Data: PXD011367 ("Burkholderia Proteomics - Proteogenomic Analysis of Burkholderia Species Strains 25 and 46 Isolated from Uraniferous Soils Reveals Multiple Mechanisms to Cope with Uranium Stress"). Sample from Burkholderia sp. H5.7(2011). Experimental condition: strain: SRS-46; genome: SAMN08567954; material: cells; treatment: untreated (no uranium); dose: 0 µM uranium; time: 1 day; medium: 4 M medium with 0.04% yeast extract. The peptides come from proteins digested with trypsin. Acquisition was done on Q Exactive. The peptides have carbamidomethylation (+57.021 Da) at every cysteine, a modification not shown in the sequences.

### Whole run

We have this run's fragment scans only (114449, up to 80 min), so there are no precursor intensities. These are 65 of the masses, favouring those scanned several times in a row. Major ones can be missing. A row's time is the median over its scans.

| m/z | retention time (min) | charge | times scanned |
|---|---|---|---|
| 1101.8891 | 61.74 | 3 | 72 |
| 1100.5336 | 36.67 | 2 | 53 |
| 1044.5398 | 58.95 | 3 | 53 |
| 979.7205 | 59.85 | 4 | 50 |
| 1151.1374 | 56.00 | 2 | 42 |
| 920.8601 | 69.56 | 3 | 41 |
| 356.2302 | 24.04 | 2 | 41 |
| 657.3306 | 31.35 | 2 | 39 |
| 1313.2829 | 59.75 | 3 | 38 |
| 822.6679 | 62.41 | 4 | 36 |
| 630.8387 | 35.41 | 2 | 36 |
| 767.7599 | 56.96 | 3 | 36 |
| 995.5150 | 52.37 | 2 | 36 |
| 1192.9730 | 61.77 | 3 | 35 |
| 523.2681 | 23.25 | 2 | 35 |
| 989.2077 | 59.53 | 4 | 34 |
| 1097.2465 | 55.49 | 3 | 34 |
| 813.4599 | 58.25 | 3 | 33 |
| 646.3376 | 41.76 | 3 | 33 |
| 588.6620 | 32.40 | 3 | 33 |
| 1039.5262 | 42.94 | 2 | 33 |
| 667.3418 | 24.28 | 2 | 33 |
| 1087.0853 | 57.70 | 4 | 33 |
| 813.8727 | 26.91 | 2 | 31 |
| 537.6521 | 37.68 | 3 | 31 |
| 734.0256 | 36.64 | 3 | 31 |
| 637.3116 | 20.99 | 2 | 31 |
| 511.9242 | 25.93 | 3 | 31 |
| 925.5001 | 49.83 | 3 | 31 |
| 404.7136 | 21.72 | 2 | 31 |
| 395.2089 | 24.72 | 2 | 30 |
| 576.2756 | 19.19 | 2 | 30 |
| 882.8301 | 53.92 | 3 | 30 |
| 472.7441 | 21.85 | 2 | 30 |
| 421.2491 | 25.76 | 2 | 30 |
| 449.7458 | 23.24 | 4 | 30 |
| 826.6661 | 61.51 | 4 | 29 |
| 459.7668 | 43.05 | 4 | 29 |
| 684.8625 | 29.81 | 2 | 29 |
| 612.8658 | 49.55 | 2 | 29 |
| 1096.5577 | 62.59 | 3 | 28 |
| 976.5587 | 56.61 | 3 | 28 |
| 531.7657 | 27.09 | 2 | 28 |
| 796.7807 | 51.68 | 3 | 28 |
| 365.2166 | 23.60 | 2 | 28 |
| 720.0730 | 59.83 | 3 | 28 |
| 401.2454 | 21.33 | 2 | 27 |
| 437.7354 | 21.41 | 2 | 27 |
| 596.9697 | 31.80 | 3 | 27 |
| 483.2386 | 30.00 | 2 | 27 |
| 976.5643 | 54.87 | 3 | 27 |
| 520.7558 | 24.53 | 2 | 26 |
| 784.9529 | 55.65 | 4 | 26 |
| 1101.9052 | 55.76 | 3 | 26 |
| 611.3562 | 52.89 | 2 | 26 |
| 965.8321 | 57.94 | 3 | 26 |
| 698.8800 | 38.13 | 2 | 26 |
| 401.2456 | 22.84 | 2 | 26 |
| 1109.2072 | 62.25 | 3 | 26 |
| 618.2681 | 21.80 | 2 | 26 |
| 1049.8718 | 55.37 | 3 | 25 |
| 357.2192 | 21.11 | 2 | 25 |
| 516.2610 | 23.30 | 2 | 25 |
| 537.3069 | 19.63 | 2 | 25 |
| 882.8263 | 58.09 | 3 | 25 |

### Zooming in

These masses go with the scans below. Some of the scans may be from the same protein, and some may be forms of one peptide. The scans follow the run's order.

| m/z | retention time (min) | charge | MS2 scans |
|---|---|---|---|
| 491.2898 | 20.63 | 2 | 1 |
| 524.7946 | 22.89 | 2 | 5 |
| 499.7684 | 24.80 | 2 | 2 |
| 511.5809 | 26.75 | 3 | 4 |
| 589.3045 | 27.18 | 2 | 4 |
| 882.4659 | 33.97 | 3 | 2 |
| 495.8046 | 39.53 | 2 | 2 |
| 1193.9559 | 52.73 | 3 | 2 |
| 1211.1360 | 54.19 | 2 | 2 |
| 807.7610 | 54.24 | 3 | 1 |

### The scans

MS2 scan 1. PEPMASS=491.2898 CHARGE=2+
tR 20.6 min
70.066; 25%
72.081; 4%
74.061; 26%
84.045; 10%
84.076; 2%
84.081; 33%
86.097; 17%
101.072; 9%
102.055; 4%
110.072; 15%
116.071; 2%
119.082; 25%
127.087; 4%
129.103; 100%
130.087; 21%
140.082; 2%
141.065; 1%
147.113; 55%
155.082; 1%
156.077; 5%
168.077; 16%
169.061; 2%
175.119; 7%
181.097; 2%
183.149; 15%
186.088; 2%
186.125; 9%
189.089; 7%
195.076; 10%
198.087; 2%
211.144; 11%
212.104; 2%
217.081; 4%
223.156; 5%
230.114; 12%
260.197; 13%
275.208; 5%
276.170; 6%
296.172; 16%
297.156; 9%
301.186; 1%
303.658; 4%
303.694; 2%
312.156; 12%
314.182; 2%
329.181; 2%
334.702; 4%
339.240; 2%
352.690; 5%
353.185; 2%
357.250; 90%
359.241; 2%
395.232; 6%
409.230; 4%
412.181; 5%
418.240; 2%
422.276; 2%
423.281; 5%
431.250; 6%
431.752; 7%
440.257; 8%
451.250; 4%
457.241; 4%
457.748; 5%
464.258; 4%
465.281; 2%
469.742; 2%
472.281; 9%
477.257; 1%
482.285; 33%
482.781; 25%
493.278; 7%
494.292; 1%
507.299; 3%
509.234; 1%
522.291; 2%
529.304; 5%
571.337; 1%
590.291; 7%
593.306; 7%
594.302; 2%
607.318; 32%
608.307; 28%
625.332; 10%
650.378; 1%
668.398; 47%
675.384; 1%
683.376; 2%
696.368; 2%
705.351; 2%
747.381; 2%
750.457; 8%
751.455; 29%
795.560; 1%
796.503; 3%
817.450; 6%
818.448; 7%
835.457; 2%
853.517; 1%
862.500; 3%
Sequence: QGKPVDPLK
Probability correct: 99%
Matched peaks: 70.066 immonium P | 72.081 immonium V | 84.045 immonium Q-NH3 | 84.081 immonium K-NH3 | 86.097 immonium L/I | 101.072 a1 | 129.103 y1-H2O | 130.087 y1-NH3 | 147.113 y1 | 168.077 b2-H2O | 169.061 b2-NH3 | 183.149 internal PL-CO | 186.088 b2 | 186.125 internal GK | 211.144 internal PL | 260.197 y2 | 296.172 b3-H2O | 297.156 b3-NH3 | 312.156 internal PVD | 314.182 b3 | 334.702 y6 2+ | 339.240 y3-H2O | 352.690 b7-H2O 2+ | 353.185 b7-NH3 2+ | 357.250 y3 | 409.230 b8-H2O 2+ | 418.240 b8 2+ | 472.281 y4 | 482.285 p-H2O 2+ | 482.781 p-NH3 2+ | 493.278 b5-NH3 | 522.291 internal PVDPL | 571.337 y5 | 607.318 b6-H2O | 608.307 b6-NH3 | 625.332 b6 | 650.378 y6-H2O | 668.398 y6 | 705.351 b7-NH3 | 796.503 y7 | 817.450 b8-H2O | 818.448 b8-NH3 | 835.457 b8 | 853.517 y8

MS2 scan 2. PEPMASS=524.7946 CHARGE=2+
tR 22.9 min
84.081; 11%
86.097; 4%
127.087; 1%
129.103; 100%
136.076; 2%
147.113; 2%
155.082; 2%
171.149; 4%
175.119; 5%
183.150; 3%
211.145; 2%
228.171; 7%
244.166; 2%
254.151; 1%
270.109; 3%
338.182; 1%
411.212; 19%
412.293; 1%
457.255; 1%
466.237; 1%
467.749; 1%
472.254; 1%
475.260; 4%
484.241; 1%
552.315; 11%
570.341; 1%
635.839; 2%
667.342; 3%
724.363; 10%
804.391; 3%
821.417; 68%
Sequence: VKPGDTLYR
Probability correct: 99%
Matched peaks: 84.081 immonium K-NH3 | 86.097 immonium L/I | 127.087 internal PG-CO | 136.076 immonium Y | 155.082 internal PG | 175.119 y1 | 211.145 b2-NH3 | 228.171 b2 | 270.109 internal PGD | 338.182 y2 | 411.212 y7 2+ | 475.260 y8 2+ | 484.241 internal PGDTL | 552.315 y4 | 667.342 y5 | 724.363 y6 | 804.391 y7-NH3 | 821.417 y7

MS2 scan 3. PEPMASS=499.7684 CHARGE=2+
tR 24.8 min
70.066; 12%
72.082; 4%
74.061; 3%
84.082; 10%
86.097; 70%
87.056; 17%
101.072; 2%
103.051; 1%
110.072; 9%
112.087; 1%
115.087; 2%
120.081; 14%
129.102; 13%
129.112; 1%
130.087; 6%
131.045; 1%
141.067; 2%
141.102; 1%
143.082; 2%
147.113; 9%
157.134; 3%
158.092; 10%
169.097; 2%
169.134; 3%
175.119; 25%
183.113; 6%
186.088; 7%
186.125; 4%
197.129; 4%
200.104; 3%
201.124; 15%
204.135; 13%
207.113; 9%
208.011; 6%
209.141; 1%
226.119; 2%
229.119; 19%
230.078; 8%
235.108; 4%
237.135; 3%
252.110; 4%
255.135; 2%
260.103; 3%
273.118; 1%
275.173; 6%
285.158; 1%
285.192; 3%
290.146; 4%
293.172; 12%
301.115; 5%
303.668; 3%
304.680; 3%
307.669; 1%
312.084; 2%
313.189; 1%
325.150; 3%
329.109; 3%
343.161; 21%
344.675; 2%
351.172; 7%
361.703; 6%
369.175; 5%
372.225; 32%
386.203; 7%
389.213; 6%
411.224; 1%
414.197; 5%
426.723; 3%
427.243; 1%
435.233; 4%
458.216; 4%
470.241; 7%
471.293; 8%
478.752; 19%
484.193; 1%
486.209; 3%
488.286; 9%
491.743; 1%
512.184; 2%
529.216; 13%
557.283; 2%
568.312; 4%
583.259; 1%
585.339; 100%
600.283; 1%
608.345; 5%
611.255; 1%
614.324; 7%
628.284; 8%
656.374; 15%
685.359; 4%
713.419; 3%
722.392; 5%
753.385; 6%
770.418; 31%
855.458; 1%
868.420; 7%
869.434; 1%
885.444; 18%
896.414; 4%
Sequence: LDNAPVVDR
Probability correct: 99%
Matched peaks: 70.066 immonium P | 72.082 immonium V | 86.097 immonium L/I | 87.056 immonium N | 112.087 immonium R-NH3 | 129.112 immonium R | 141.102 internal AP-CO | 158.092 y1-NH3 | 169.097 internal AP | 169.134 internal PV-CO | 175.119 y1 | 186.088 internal NA | 197.129 internal PV | 201.124 a2 | 229.119 b2 | 230.078 internal DN | 273.118 y2-NH3 | 290.146 y2 | 293.172 y5 2+ | 301.115 internal DNA | 325.150 b3-H2O | 343.161 b3 | 386.203 a4 | 389.213 y3 | 411.224 internal PVVD | 414.197 b4 | 488.286 y4 | 568.312 y5-NH3 | 585.339 y5 | 656.374 y6 | 753.385 y7-NH3 | 770.418 y7 | 868.420 y8-NH3 | 885.444 y8

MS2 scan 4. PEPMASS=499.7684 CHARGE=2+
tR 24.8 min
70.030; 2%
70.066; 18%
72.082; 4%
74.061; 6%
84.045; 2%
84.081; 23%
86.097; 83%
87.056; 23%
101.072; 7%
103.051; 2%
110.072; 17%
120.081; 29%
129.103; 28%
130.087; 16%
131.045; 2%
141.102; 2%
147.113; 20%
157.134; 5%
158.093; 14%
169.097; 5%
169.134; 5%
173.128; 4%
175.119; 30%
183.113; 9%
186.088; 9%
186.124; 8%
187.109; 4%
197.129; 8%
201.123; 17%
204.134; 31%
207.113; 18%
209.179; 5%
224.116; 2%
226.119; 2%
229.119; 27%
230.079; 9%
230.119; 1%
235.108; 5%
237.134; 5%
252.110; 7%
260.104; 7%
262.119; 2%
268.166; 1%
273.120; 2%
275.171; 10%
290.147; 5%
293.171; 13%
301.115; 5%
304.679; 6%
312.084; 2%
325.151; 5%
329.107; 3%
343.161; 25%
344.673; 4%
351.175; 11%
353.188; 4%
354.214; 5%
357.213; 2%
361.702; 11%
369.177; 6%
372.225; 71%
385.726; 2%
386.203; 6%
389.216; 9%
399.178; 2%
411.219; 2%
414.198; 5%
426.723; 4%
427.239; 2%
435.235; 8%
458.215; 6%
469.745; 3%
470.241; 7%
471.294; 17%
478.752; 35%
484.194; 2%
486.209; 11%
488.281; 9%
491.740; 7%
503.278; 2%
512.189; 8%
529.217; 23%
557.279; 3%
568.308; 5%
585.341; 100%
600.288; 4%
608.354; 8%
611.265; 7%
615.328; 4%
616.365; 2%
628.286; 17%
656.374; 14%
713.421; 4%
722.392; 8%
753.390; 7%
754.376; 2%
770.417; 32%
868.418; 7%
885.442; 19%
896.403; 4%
The same precursor as scan 3 and at about the same time. The peaks in common include scan 3's y2, y3, y4, y5, y5 2+, y6, y7 and y8.
Sequence: LDNAPVVDR
Probability correct: 99%
Matched peaks: 70.066 immonium P | 72.082 immonium V | 86.097 immonium L/I | 87.056 immonium N | 158.093 y1-NH3 | 175.119 y1 | 201.123 a2 | 229.119 b2 | 268.166 internal APV | 273.120 y2-NH3 | 290.147 y2 | 293.171 y5 2+ | 301.115 internal DNA | 325.151 b3-H2O | 343.161 b3 | 386.203 a4 | 389.216 y3 | 414.198 b4 | 488.281 y4 | 568.308 y5-NH3 | 585.341 y5 | 656.374 y6 | 753.390 y7-NH3 | 770.417 y7 | 868.418 y8-NH3 | 885.442 y8

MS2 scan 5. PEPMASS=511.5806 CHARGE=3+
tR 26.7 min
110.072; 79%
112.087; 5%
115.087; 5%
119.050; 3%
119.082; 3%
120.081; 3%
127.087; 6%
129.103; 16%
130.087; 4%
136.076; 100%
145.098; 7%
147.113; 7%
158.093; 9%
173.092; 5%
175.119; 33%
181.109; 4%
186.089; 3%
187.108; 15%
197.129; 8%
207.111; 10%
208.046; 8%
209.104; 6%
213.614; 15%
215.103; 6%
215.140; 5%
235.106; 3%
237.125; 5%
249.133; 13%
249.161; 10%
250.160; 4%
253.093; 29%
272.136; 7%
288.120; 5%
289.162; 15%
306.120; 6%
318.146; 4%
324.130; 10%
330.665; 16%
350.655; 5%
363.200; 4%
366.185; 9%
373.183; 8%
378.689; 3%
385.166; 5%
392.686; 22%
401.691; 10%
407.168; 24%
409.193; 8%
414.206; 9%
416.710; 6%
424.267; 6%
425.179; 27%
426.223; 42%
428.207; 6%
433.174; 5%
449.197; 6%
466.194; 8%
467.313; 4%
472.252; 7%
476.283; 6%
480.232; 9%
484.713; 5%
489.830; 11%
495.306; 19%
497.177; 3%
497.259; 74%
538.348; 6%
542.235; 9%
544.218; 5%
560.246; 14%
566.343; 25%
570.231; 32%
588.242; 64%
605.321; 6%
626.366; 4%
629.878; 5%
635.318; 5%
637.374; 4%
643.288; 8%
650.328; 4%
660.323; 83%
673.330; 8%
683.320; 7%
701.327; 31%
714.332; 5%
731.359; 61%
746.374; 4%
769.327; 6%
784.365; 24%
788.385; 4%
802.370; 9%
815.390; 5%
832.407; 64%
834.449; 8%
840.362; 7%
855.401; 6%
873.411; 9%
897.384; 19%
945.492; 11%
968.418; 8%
Sequence: HDATYLTAYAHNR
Probability correct: 99%
Matched peaks: 110.072 immonium H | 112.087 immonium R-NH3 | 136.076 immonium Y | 145.098 internal AT-CO | 158.093 y1-NH3 | 173.092 internal AT | 175.119 y1 | 181.109 internal AH-CO | 197.129 internal LT-H2O | 207.111 internal AY-CO | 209.104 internal AH | 213.614 y3 2+ | 215.140 internal LT | 235.106 internal AY | 249.133 y4 2+ | 253.093 b2 | 272.136 y2-NH3 | 288.120 internal DAT | 289.162 y2 | 306.120 b3-H2O | 324.130 b3 | 330.665 y5 2+ | 366.185 y6 2+ | 392.686 b7-H2O 2+ | 401.691 b7 2+ | 407.168 b4-H2O | 409.193 y3-NH3 | 416.710 y7 2+ | 425.179 b4 | 426.223 y3 | 428.207 b8-H2O 2+ | 480.232 y4-NH3 | 497.259 y4 | 560.246 a5 | 570.231 b5-H2O | 588.242 b5 | 660.323 y5 | 673.330 a6 | 683.320 b6-H2O | 701.327 b6 | 714.332 y6-NH3 | 731.359 y6 | 784.365 b7-H2O | 802.370 b7 | 832.407 y7 | 855.401 b8-H2O | 873.411 b8 | 945.492 y8

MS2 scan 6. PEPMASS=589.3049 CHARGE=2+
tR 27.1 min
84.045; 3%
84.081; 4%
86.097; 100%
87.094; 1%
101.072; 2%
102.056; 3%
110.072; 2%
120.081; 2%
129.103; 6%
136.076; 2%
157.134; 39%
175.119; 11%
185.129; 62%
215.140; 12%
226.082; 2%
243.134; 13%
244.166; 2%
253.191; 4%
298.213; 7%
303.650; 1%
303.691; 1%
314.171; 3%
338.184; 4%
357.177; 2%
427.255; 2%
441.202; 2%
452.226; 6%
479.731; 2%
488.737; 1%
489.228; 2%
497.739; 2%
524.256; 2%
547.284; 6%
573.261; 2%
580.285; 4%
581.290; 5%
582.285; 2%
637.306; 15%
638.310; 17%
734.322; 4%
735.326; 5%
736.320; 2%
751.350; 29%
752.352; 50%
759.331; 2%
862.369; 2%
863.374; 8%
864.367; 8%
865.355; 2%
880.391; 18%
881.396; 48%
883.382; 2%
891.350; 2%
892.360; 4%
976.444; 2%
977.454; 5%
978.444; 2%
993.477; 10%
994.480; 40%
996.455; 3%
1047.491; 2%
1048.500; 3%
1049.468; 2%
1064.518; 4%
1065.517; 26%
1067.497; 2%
Sequence: IALENGQNYR
Probability correct: 99%
Matched peaks: 84.045 immonium E-H2O | 86.097 immonium L/I | 101.072 immonium Q | 102.056 immonium E | 136.076 immonium Y | 157.134 a2 | 175.119 y1 | 185.129 b2 | 215.140 internal LE-CO | 243.134 internal LE | 298.213 b3 | 314.171 internal ALE | 338.184 y2 | 357.177 internal LEN | 427.255 b4 | 452.226 y3 | 580.285 y4 | 581.290 b6-NH3 | 637.306 y5 | 734.322 y6-NH3 | 751.350 y6 | 863.374 y7-NH3 | 880.391 y7 | 976.444 y8-NH3 | 993.477 y8 | 1047.491 y9-NH3 | 1064.518 y9

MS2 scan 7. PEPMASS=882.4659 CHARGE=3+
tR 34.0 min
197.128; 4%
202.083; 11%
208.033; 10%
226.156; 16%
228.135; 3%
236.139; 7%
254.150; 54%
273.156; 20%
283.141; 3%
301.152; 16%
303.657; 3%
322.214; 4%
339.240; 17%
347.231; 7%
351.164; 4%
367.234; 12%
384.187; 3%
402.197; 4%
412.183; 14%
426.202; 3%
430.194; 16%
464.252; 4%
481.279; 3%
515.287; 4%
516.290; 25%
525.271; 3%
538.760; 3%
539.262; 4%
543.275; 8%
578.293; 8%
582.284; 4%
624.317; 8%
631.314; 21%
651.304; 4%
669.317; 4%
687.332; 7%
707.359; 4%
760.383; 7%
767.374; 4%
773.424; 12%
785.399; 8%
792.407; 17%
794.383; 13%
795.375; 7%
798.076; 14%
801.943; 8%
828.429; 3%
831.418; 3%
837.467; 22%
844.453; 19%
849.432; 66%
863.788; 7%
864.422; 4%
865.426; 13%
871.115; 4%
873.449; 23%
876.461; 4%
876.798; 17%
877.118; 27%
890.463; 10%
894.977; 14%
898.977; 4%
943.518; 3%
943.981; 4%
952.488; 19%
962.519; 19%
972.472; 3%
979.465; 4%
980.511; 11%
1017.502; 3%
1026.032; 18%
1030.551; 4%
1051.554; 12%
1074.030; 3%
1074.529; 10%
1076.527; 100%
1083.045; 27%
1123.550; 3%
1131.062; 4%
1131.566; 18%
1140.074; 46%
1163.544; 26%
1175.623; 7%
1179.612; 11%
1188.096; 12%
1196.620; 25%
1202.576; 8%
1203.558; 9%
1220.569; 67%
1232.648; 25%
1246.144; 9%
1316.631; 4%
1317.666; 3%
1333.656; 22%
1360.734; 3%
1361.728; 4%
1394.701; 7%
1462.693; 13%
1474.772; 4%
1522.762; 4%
Sequence: GPVLNNFDDTKNKGINIGGASGETVK
Probability correct: 90%
Matched peaks: 226.156 a3 | 228.135 internal IGG | 236.139 b3-H2O | 254.150 b3 | 339.240 a4 | 347.231 y3 | 367.234 b4 | 464.252 b5-NH3 | 481.279 b5 | 515.287 y5-H2O | 578.293 b6-NH3 | 798.076 y23 3+ | 837.467 y17 2+ | 864.422 b16 2+ | 876.461 p-H2O 3+ | 894.977 y18 2+ | 943.981 y19-NH3 2+ | 952.488 y19 2+ | 1017.502 y20-NH3 2+ | 1026.032 y20 2+ | 1074.030 y21-H2O 2+ | 1074.529 y21-NH3 2+ | 1076.527 b22-H2O 2+ | 1083.045 y21 2+ | 1131.062 y22-H2O 2+ | 1131.566 y22-NH3 2+ | 1140.074 y22 2+ | 1188.096 y23-NH3 2+ | 1196.620 y23 2+ | 1246.144 y24 2+
Apparently also in the isolation window: SGGVELGSPNAYDNNIR (2+), giving 202.083 b3 | 301.152 b4 | 430.194 b5 | 516.290 y4 | 543.275 b6 | 631.314 y5 | 687.332 b8 | 794.383 y6 | 979.465 y8 | 1163.544 y10 | 1220.569 y11 | 1333.656 y12 | 1462.693 y13

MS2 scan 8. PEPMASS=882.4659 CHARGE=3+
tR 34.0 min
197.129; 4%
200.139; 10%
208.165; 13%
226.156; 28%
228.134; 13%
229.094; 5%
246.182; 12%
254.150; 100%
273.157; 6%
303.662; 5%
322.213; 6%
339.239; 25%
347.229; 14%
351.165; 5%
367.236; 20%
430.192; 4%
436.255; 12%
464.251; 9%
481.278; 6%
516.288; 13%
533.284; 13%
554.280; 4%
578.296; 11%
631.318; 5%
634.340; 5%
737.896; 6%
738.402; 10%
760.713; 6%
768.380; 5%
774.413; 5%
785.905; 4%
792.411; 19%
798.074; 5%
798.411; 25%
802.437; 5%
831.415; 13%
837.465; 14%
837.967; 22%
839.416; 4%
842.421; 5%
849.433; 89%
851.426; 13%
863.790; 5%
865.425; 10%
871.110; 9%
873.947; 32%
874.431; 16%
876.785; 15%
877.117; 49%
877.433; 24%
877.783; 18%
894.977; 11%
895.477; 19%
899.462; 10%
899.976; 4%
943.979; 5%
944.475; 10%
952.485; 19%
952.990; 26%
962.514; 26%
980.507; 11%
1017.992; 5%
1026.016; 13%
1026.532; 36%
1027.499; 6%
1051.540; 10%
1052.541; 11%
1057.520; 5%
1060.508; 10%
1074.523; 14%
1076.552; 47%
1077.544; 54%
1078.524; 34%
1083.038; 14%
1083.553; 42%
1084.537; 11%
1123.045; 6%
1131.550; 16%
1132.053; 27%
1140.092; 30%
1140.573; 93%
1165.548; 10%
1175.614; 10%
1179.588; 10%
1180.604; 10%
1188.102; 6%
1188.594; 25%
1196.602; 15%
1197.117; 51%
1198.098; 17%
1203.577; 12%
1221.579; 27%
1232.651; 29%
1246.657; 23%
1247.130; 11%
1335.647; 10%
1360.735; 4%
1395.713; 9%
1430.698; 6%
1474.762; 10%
Same precursor as scan 7 and at about the same time. Shared peaks include that scan's y3, y17 2+, y18 2+, y19 2+, y20 2+, y21 2+, y23 2+ and y23 3+.
Sequence: GPVLNNFDDTKNKGINIGGASGETVK
Probability correct: 90%
Matched peaks: 226.156 a3 | 228.134 internal IGG | 246.182 y2 | 254.150 b3 | 339.239 a4 | 347.229 y3 | 367.236 b4 | 464.251 b5-NH3 | 481.278 b5 | 533.284 y5 | 578.296 b6-NH3 | 798.074 y23 3+ | 798.411 b15-H2O 2+ | 837.465 y17 2+ | 837.967 y17 2+ isotope | 839.416 b8-H2O | 876.785 p-NH3 3+ | 894.977 y18 2+ | 895.477 y18 2+ isotope | 943.979 y19-NH3 2+ | 944.475 y19-NH3 2+ isotope | 952.485 y19 2+ | 952.990 y19 2+ isotope | 1026.016 y20 2+ | 1074.523 y21-NH3 2+ | 1076.552 b22-H2O 2+ | 1083.038 y21 2+ | 1131.550 y22-NH3 2+ | 1132.053 y22-NH3 2+ isotope | 1188.102 y23-NH3 2+ | 1196.602 y23 2+

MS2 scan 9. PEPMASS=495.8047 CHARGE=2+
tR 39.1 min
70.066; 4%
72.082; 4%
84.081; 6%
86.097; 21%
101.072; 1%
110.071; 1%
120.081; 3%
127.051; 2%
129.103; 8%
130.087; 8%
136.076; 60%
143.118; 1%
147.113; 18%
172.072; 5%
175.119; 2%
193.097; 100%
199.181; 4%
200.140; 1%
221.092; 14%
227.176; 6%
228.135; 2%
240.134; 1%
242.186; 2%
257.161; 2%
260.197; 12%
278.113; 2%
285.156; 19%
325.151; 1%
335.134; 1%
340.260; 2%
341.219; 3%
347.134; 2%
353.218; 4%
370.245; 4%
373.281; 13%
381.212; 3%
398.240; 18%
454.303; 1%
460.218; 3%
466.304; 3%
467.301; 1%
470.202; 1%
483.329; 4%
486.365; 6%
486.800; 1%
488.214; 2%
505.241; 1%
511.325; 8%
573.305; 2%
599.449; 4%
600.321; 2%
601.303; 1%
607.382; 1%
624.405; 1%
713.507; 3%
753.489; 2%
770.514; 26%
Sequence: GYGNLIIIK
Probability correct: 95%
Matched peaks: 84.081 immonium K-NH3 | 86.097 immonium L/I | 129.103 y1-H2O | 130.087 y1-NH3 | 136.076 immonium Y | 147.113 y1 | 172.072 internal GN | 193.097 a2 | 199.181 internal LI-CO | 200.140 internal NL-CO | 221.092 b2 | 227.176 internal LI | 228.135 internal NL | 242.186 y2-H2O | 260.197 y2 | 278.113 b3 | 285.156 internal GNL | 335.134 internal YGN | 340.260 internal LII | 341.219 internal NLI | 373.281 y3 | 398.240 internal GNLI | 454.303 internal NLII | 486.365 y4 | 486.800 p-H2O 2+ | 488.214 b5-NH3 | 505.241 b5 | 599.449 y5 | 601.303 b6-NH3 | 753.489 y7-NH3 | 770.514 y7

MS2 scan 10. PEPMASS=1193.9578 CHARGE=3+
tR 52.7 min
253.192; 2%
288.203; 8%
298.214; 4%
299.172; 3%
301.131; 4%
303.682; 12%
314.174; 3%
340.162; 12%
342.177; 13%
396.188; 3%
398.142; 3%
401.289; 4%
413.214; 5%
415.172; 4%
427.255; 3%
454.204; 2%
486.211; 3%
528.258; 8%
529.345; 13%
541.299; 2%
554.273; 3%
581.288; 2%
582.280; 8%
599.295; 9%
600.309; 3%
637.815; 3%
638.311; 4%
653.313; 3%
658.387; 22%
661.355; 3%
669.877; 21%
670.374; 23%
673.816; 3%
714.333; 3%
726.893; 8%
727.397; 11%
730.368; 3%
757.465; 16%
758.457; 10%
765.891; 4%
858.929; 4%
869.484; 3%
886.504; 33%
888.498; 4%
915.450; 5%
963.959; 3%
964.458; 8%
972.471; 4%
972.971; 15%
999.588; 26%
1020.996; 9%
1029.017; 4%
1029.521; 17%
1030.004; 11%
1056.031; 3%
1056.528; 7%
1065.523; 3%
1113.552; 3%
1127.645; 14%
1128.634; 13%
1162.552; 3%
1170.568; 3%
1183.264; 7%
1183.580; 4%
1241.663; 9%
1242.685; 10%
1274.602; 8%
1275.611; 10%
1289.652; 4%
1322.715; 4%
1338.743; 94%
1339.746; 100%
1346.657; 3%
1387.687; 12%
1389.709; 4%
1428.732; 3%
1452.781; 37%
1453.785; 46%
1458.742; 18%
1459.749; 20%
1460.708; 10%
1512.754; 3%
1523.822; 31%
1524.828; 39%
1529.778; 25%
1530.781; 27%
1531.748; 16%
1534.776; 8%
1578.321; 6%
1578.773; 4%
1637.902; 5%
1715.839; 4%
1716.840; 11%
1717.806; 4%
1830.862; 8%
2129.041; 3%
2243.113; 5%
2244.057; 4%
Sequence: no confident match

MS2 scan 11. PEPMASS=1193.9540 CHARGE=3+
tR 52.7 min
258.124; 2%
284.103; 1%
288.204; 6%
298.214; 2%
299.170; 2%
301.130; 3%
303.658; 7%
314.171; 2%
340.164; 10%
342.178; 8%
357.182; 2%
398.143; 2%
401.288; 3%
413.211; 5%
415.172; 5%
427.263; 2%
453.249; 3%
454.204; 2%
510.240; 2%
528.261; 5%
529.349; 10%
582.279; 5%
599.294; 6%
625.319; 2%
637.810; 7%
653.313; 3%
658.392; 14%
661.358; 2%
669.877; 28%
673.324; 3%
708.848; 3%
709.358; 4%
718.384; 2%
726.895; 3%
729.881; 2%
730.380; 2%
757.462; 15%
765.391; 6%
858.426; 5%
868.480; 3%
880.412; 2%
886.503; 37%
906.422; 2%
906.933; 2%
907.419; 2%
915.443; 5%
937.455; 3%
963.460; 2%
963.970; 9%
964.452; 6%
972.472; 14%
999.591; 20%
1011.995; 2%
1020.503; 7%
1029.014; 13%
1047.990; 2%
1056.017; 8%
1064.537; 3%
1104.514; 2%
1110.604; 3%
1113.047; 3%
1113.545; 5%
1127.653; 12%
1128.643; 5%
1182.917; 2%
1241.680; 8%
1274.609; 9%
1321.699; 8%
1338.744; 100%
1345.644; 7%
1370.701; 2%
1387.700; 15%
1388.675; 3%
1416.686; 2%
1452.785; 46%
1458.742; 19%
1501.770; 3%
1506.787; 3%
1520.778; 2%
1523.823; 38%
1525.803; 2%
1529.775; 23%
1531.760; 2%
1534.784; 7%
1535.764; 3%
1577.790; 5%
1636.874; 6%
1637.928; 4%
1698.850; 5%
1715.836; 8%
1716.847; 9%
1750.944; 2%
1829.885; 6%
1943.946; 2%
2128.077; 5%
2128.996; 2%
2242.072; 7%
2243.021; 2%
Sequence: unidentified

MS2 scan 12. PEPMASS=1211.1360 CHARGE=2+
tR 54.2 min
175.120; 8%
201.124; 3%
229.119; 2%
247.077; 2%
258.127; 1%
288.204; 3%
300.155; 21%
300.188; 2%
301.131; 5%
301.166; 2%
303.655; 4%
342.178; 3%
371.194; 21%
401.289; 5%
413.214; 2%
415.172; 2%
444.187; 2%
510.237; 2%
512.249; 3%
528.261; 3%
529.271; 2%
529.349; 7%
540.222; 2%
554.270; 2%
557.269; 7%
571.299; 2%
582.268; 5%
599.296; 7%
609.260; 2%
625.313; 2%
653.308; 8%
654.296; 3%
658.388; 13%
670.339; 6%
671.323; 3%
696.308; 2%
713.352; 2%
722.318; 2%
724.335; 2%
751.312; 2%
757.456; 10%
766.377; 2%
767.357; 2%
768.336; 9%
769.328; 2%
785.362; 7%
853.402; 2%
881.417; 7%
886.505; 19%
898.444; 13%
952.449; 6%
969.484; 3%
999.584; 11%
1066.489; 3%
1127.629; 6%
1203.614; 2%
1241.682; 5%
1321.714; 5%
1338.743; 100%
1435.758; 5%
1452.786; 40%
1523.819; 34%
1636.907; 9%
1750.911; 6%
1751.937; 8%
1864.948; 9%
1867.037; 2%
Sequence: unidentified

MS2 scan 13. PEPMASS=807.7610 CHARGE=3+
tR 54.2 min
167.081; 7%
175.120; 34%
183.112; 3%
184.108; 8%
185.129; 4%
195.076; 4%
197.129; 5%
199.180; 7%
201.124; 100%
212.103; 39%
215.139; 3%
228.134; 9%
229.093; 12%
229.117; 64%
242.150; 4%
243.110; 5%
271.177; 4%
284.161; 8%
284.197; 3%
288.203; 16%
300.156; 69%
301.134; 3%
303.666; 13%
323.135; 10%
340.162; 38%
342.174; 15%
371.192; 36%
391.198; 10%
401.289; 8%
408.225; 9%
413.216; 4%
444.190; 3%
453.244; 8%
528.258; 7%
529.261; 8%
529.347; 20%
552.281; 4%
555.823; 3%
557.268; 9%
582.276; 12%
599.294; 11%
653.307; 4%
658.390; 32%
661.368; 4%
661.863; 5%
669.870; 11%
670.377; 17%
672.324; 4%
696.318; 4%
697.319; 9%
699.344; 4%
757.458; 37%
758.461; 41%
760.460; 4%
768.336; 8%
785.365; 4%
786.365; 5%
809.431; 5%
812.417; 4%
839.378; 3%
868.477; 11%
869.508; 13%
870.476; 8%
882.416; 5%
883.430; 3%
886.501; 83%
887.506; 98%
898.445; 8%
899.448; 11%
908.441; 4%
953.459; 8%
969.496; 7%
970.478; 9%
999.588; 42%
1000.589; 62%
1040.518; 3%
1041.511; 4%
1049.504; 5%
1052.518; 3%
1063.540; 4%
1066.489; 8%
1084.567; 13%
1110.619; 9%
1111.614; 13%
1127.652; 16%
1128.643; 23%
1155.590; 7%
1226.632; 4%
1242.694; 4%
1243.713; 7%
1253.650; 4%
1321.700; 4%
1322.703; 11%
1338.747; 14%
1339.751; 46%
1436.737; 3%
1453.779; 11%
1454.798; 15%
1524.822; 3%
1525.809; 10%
Sequence: not identified

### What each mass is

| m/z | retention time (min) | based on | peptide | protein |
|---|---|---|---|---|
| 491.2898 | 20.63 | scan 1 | QGKPVDPLK | LysM peptidoglycan-binding domain-containing protein (A0AAQ0FDZ8) |
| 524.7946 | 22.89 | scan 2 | VKPGDTLYR | LysM peptidoglycan-binding domain-containing protein (A0AAQ0FDZ8) |
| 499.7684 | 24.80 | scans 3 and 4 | LDNAPVVDR | LysM peptidoglycan-binding domain-containing protein (A0AAQ0FDZ8) |
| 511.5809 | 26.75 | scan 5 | HDATYLTAYAHNR | LysM peptidoglycan-binding domain-containing protein (A0AAQ0FDZ8) |
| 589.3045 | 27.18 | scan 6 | IALENGQNYR | LysM peptidoglycan-binding domain-containing protein (A0AAQ0FDZ8) |
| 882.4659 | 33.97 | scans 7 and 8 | GPVLNNFDDTKNKGINIGGASGETVK | a variant or close relative of LysM peptidoglycan-binding domain-containing protein (A0AAQ0FDZ8) |
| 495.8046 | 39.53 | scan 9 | GYGNLIIIK | LysM peptidoglycan-binding domain-containing protein (A0AAQ0FDZ8) |
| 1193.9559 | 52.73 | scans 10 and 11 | unassigned | - |
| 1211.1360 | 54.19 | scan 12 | unassigned | - |
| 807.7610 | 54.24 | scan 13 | unassigned | - |

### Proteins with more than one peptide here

- Scans 1, 2, 3, 4, 5, 6, 7, 8 and 9: 7 peptides of LysM peptidoglycan-binding domain-containing protein (DPR02_14635, A0AAQ0FDZ8, Burkholderia cepacia) or of its close relatives.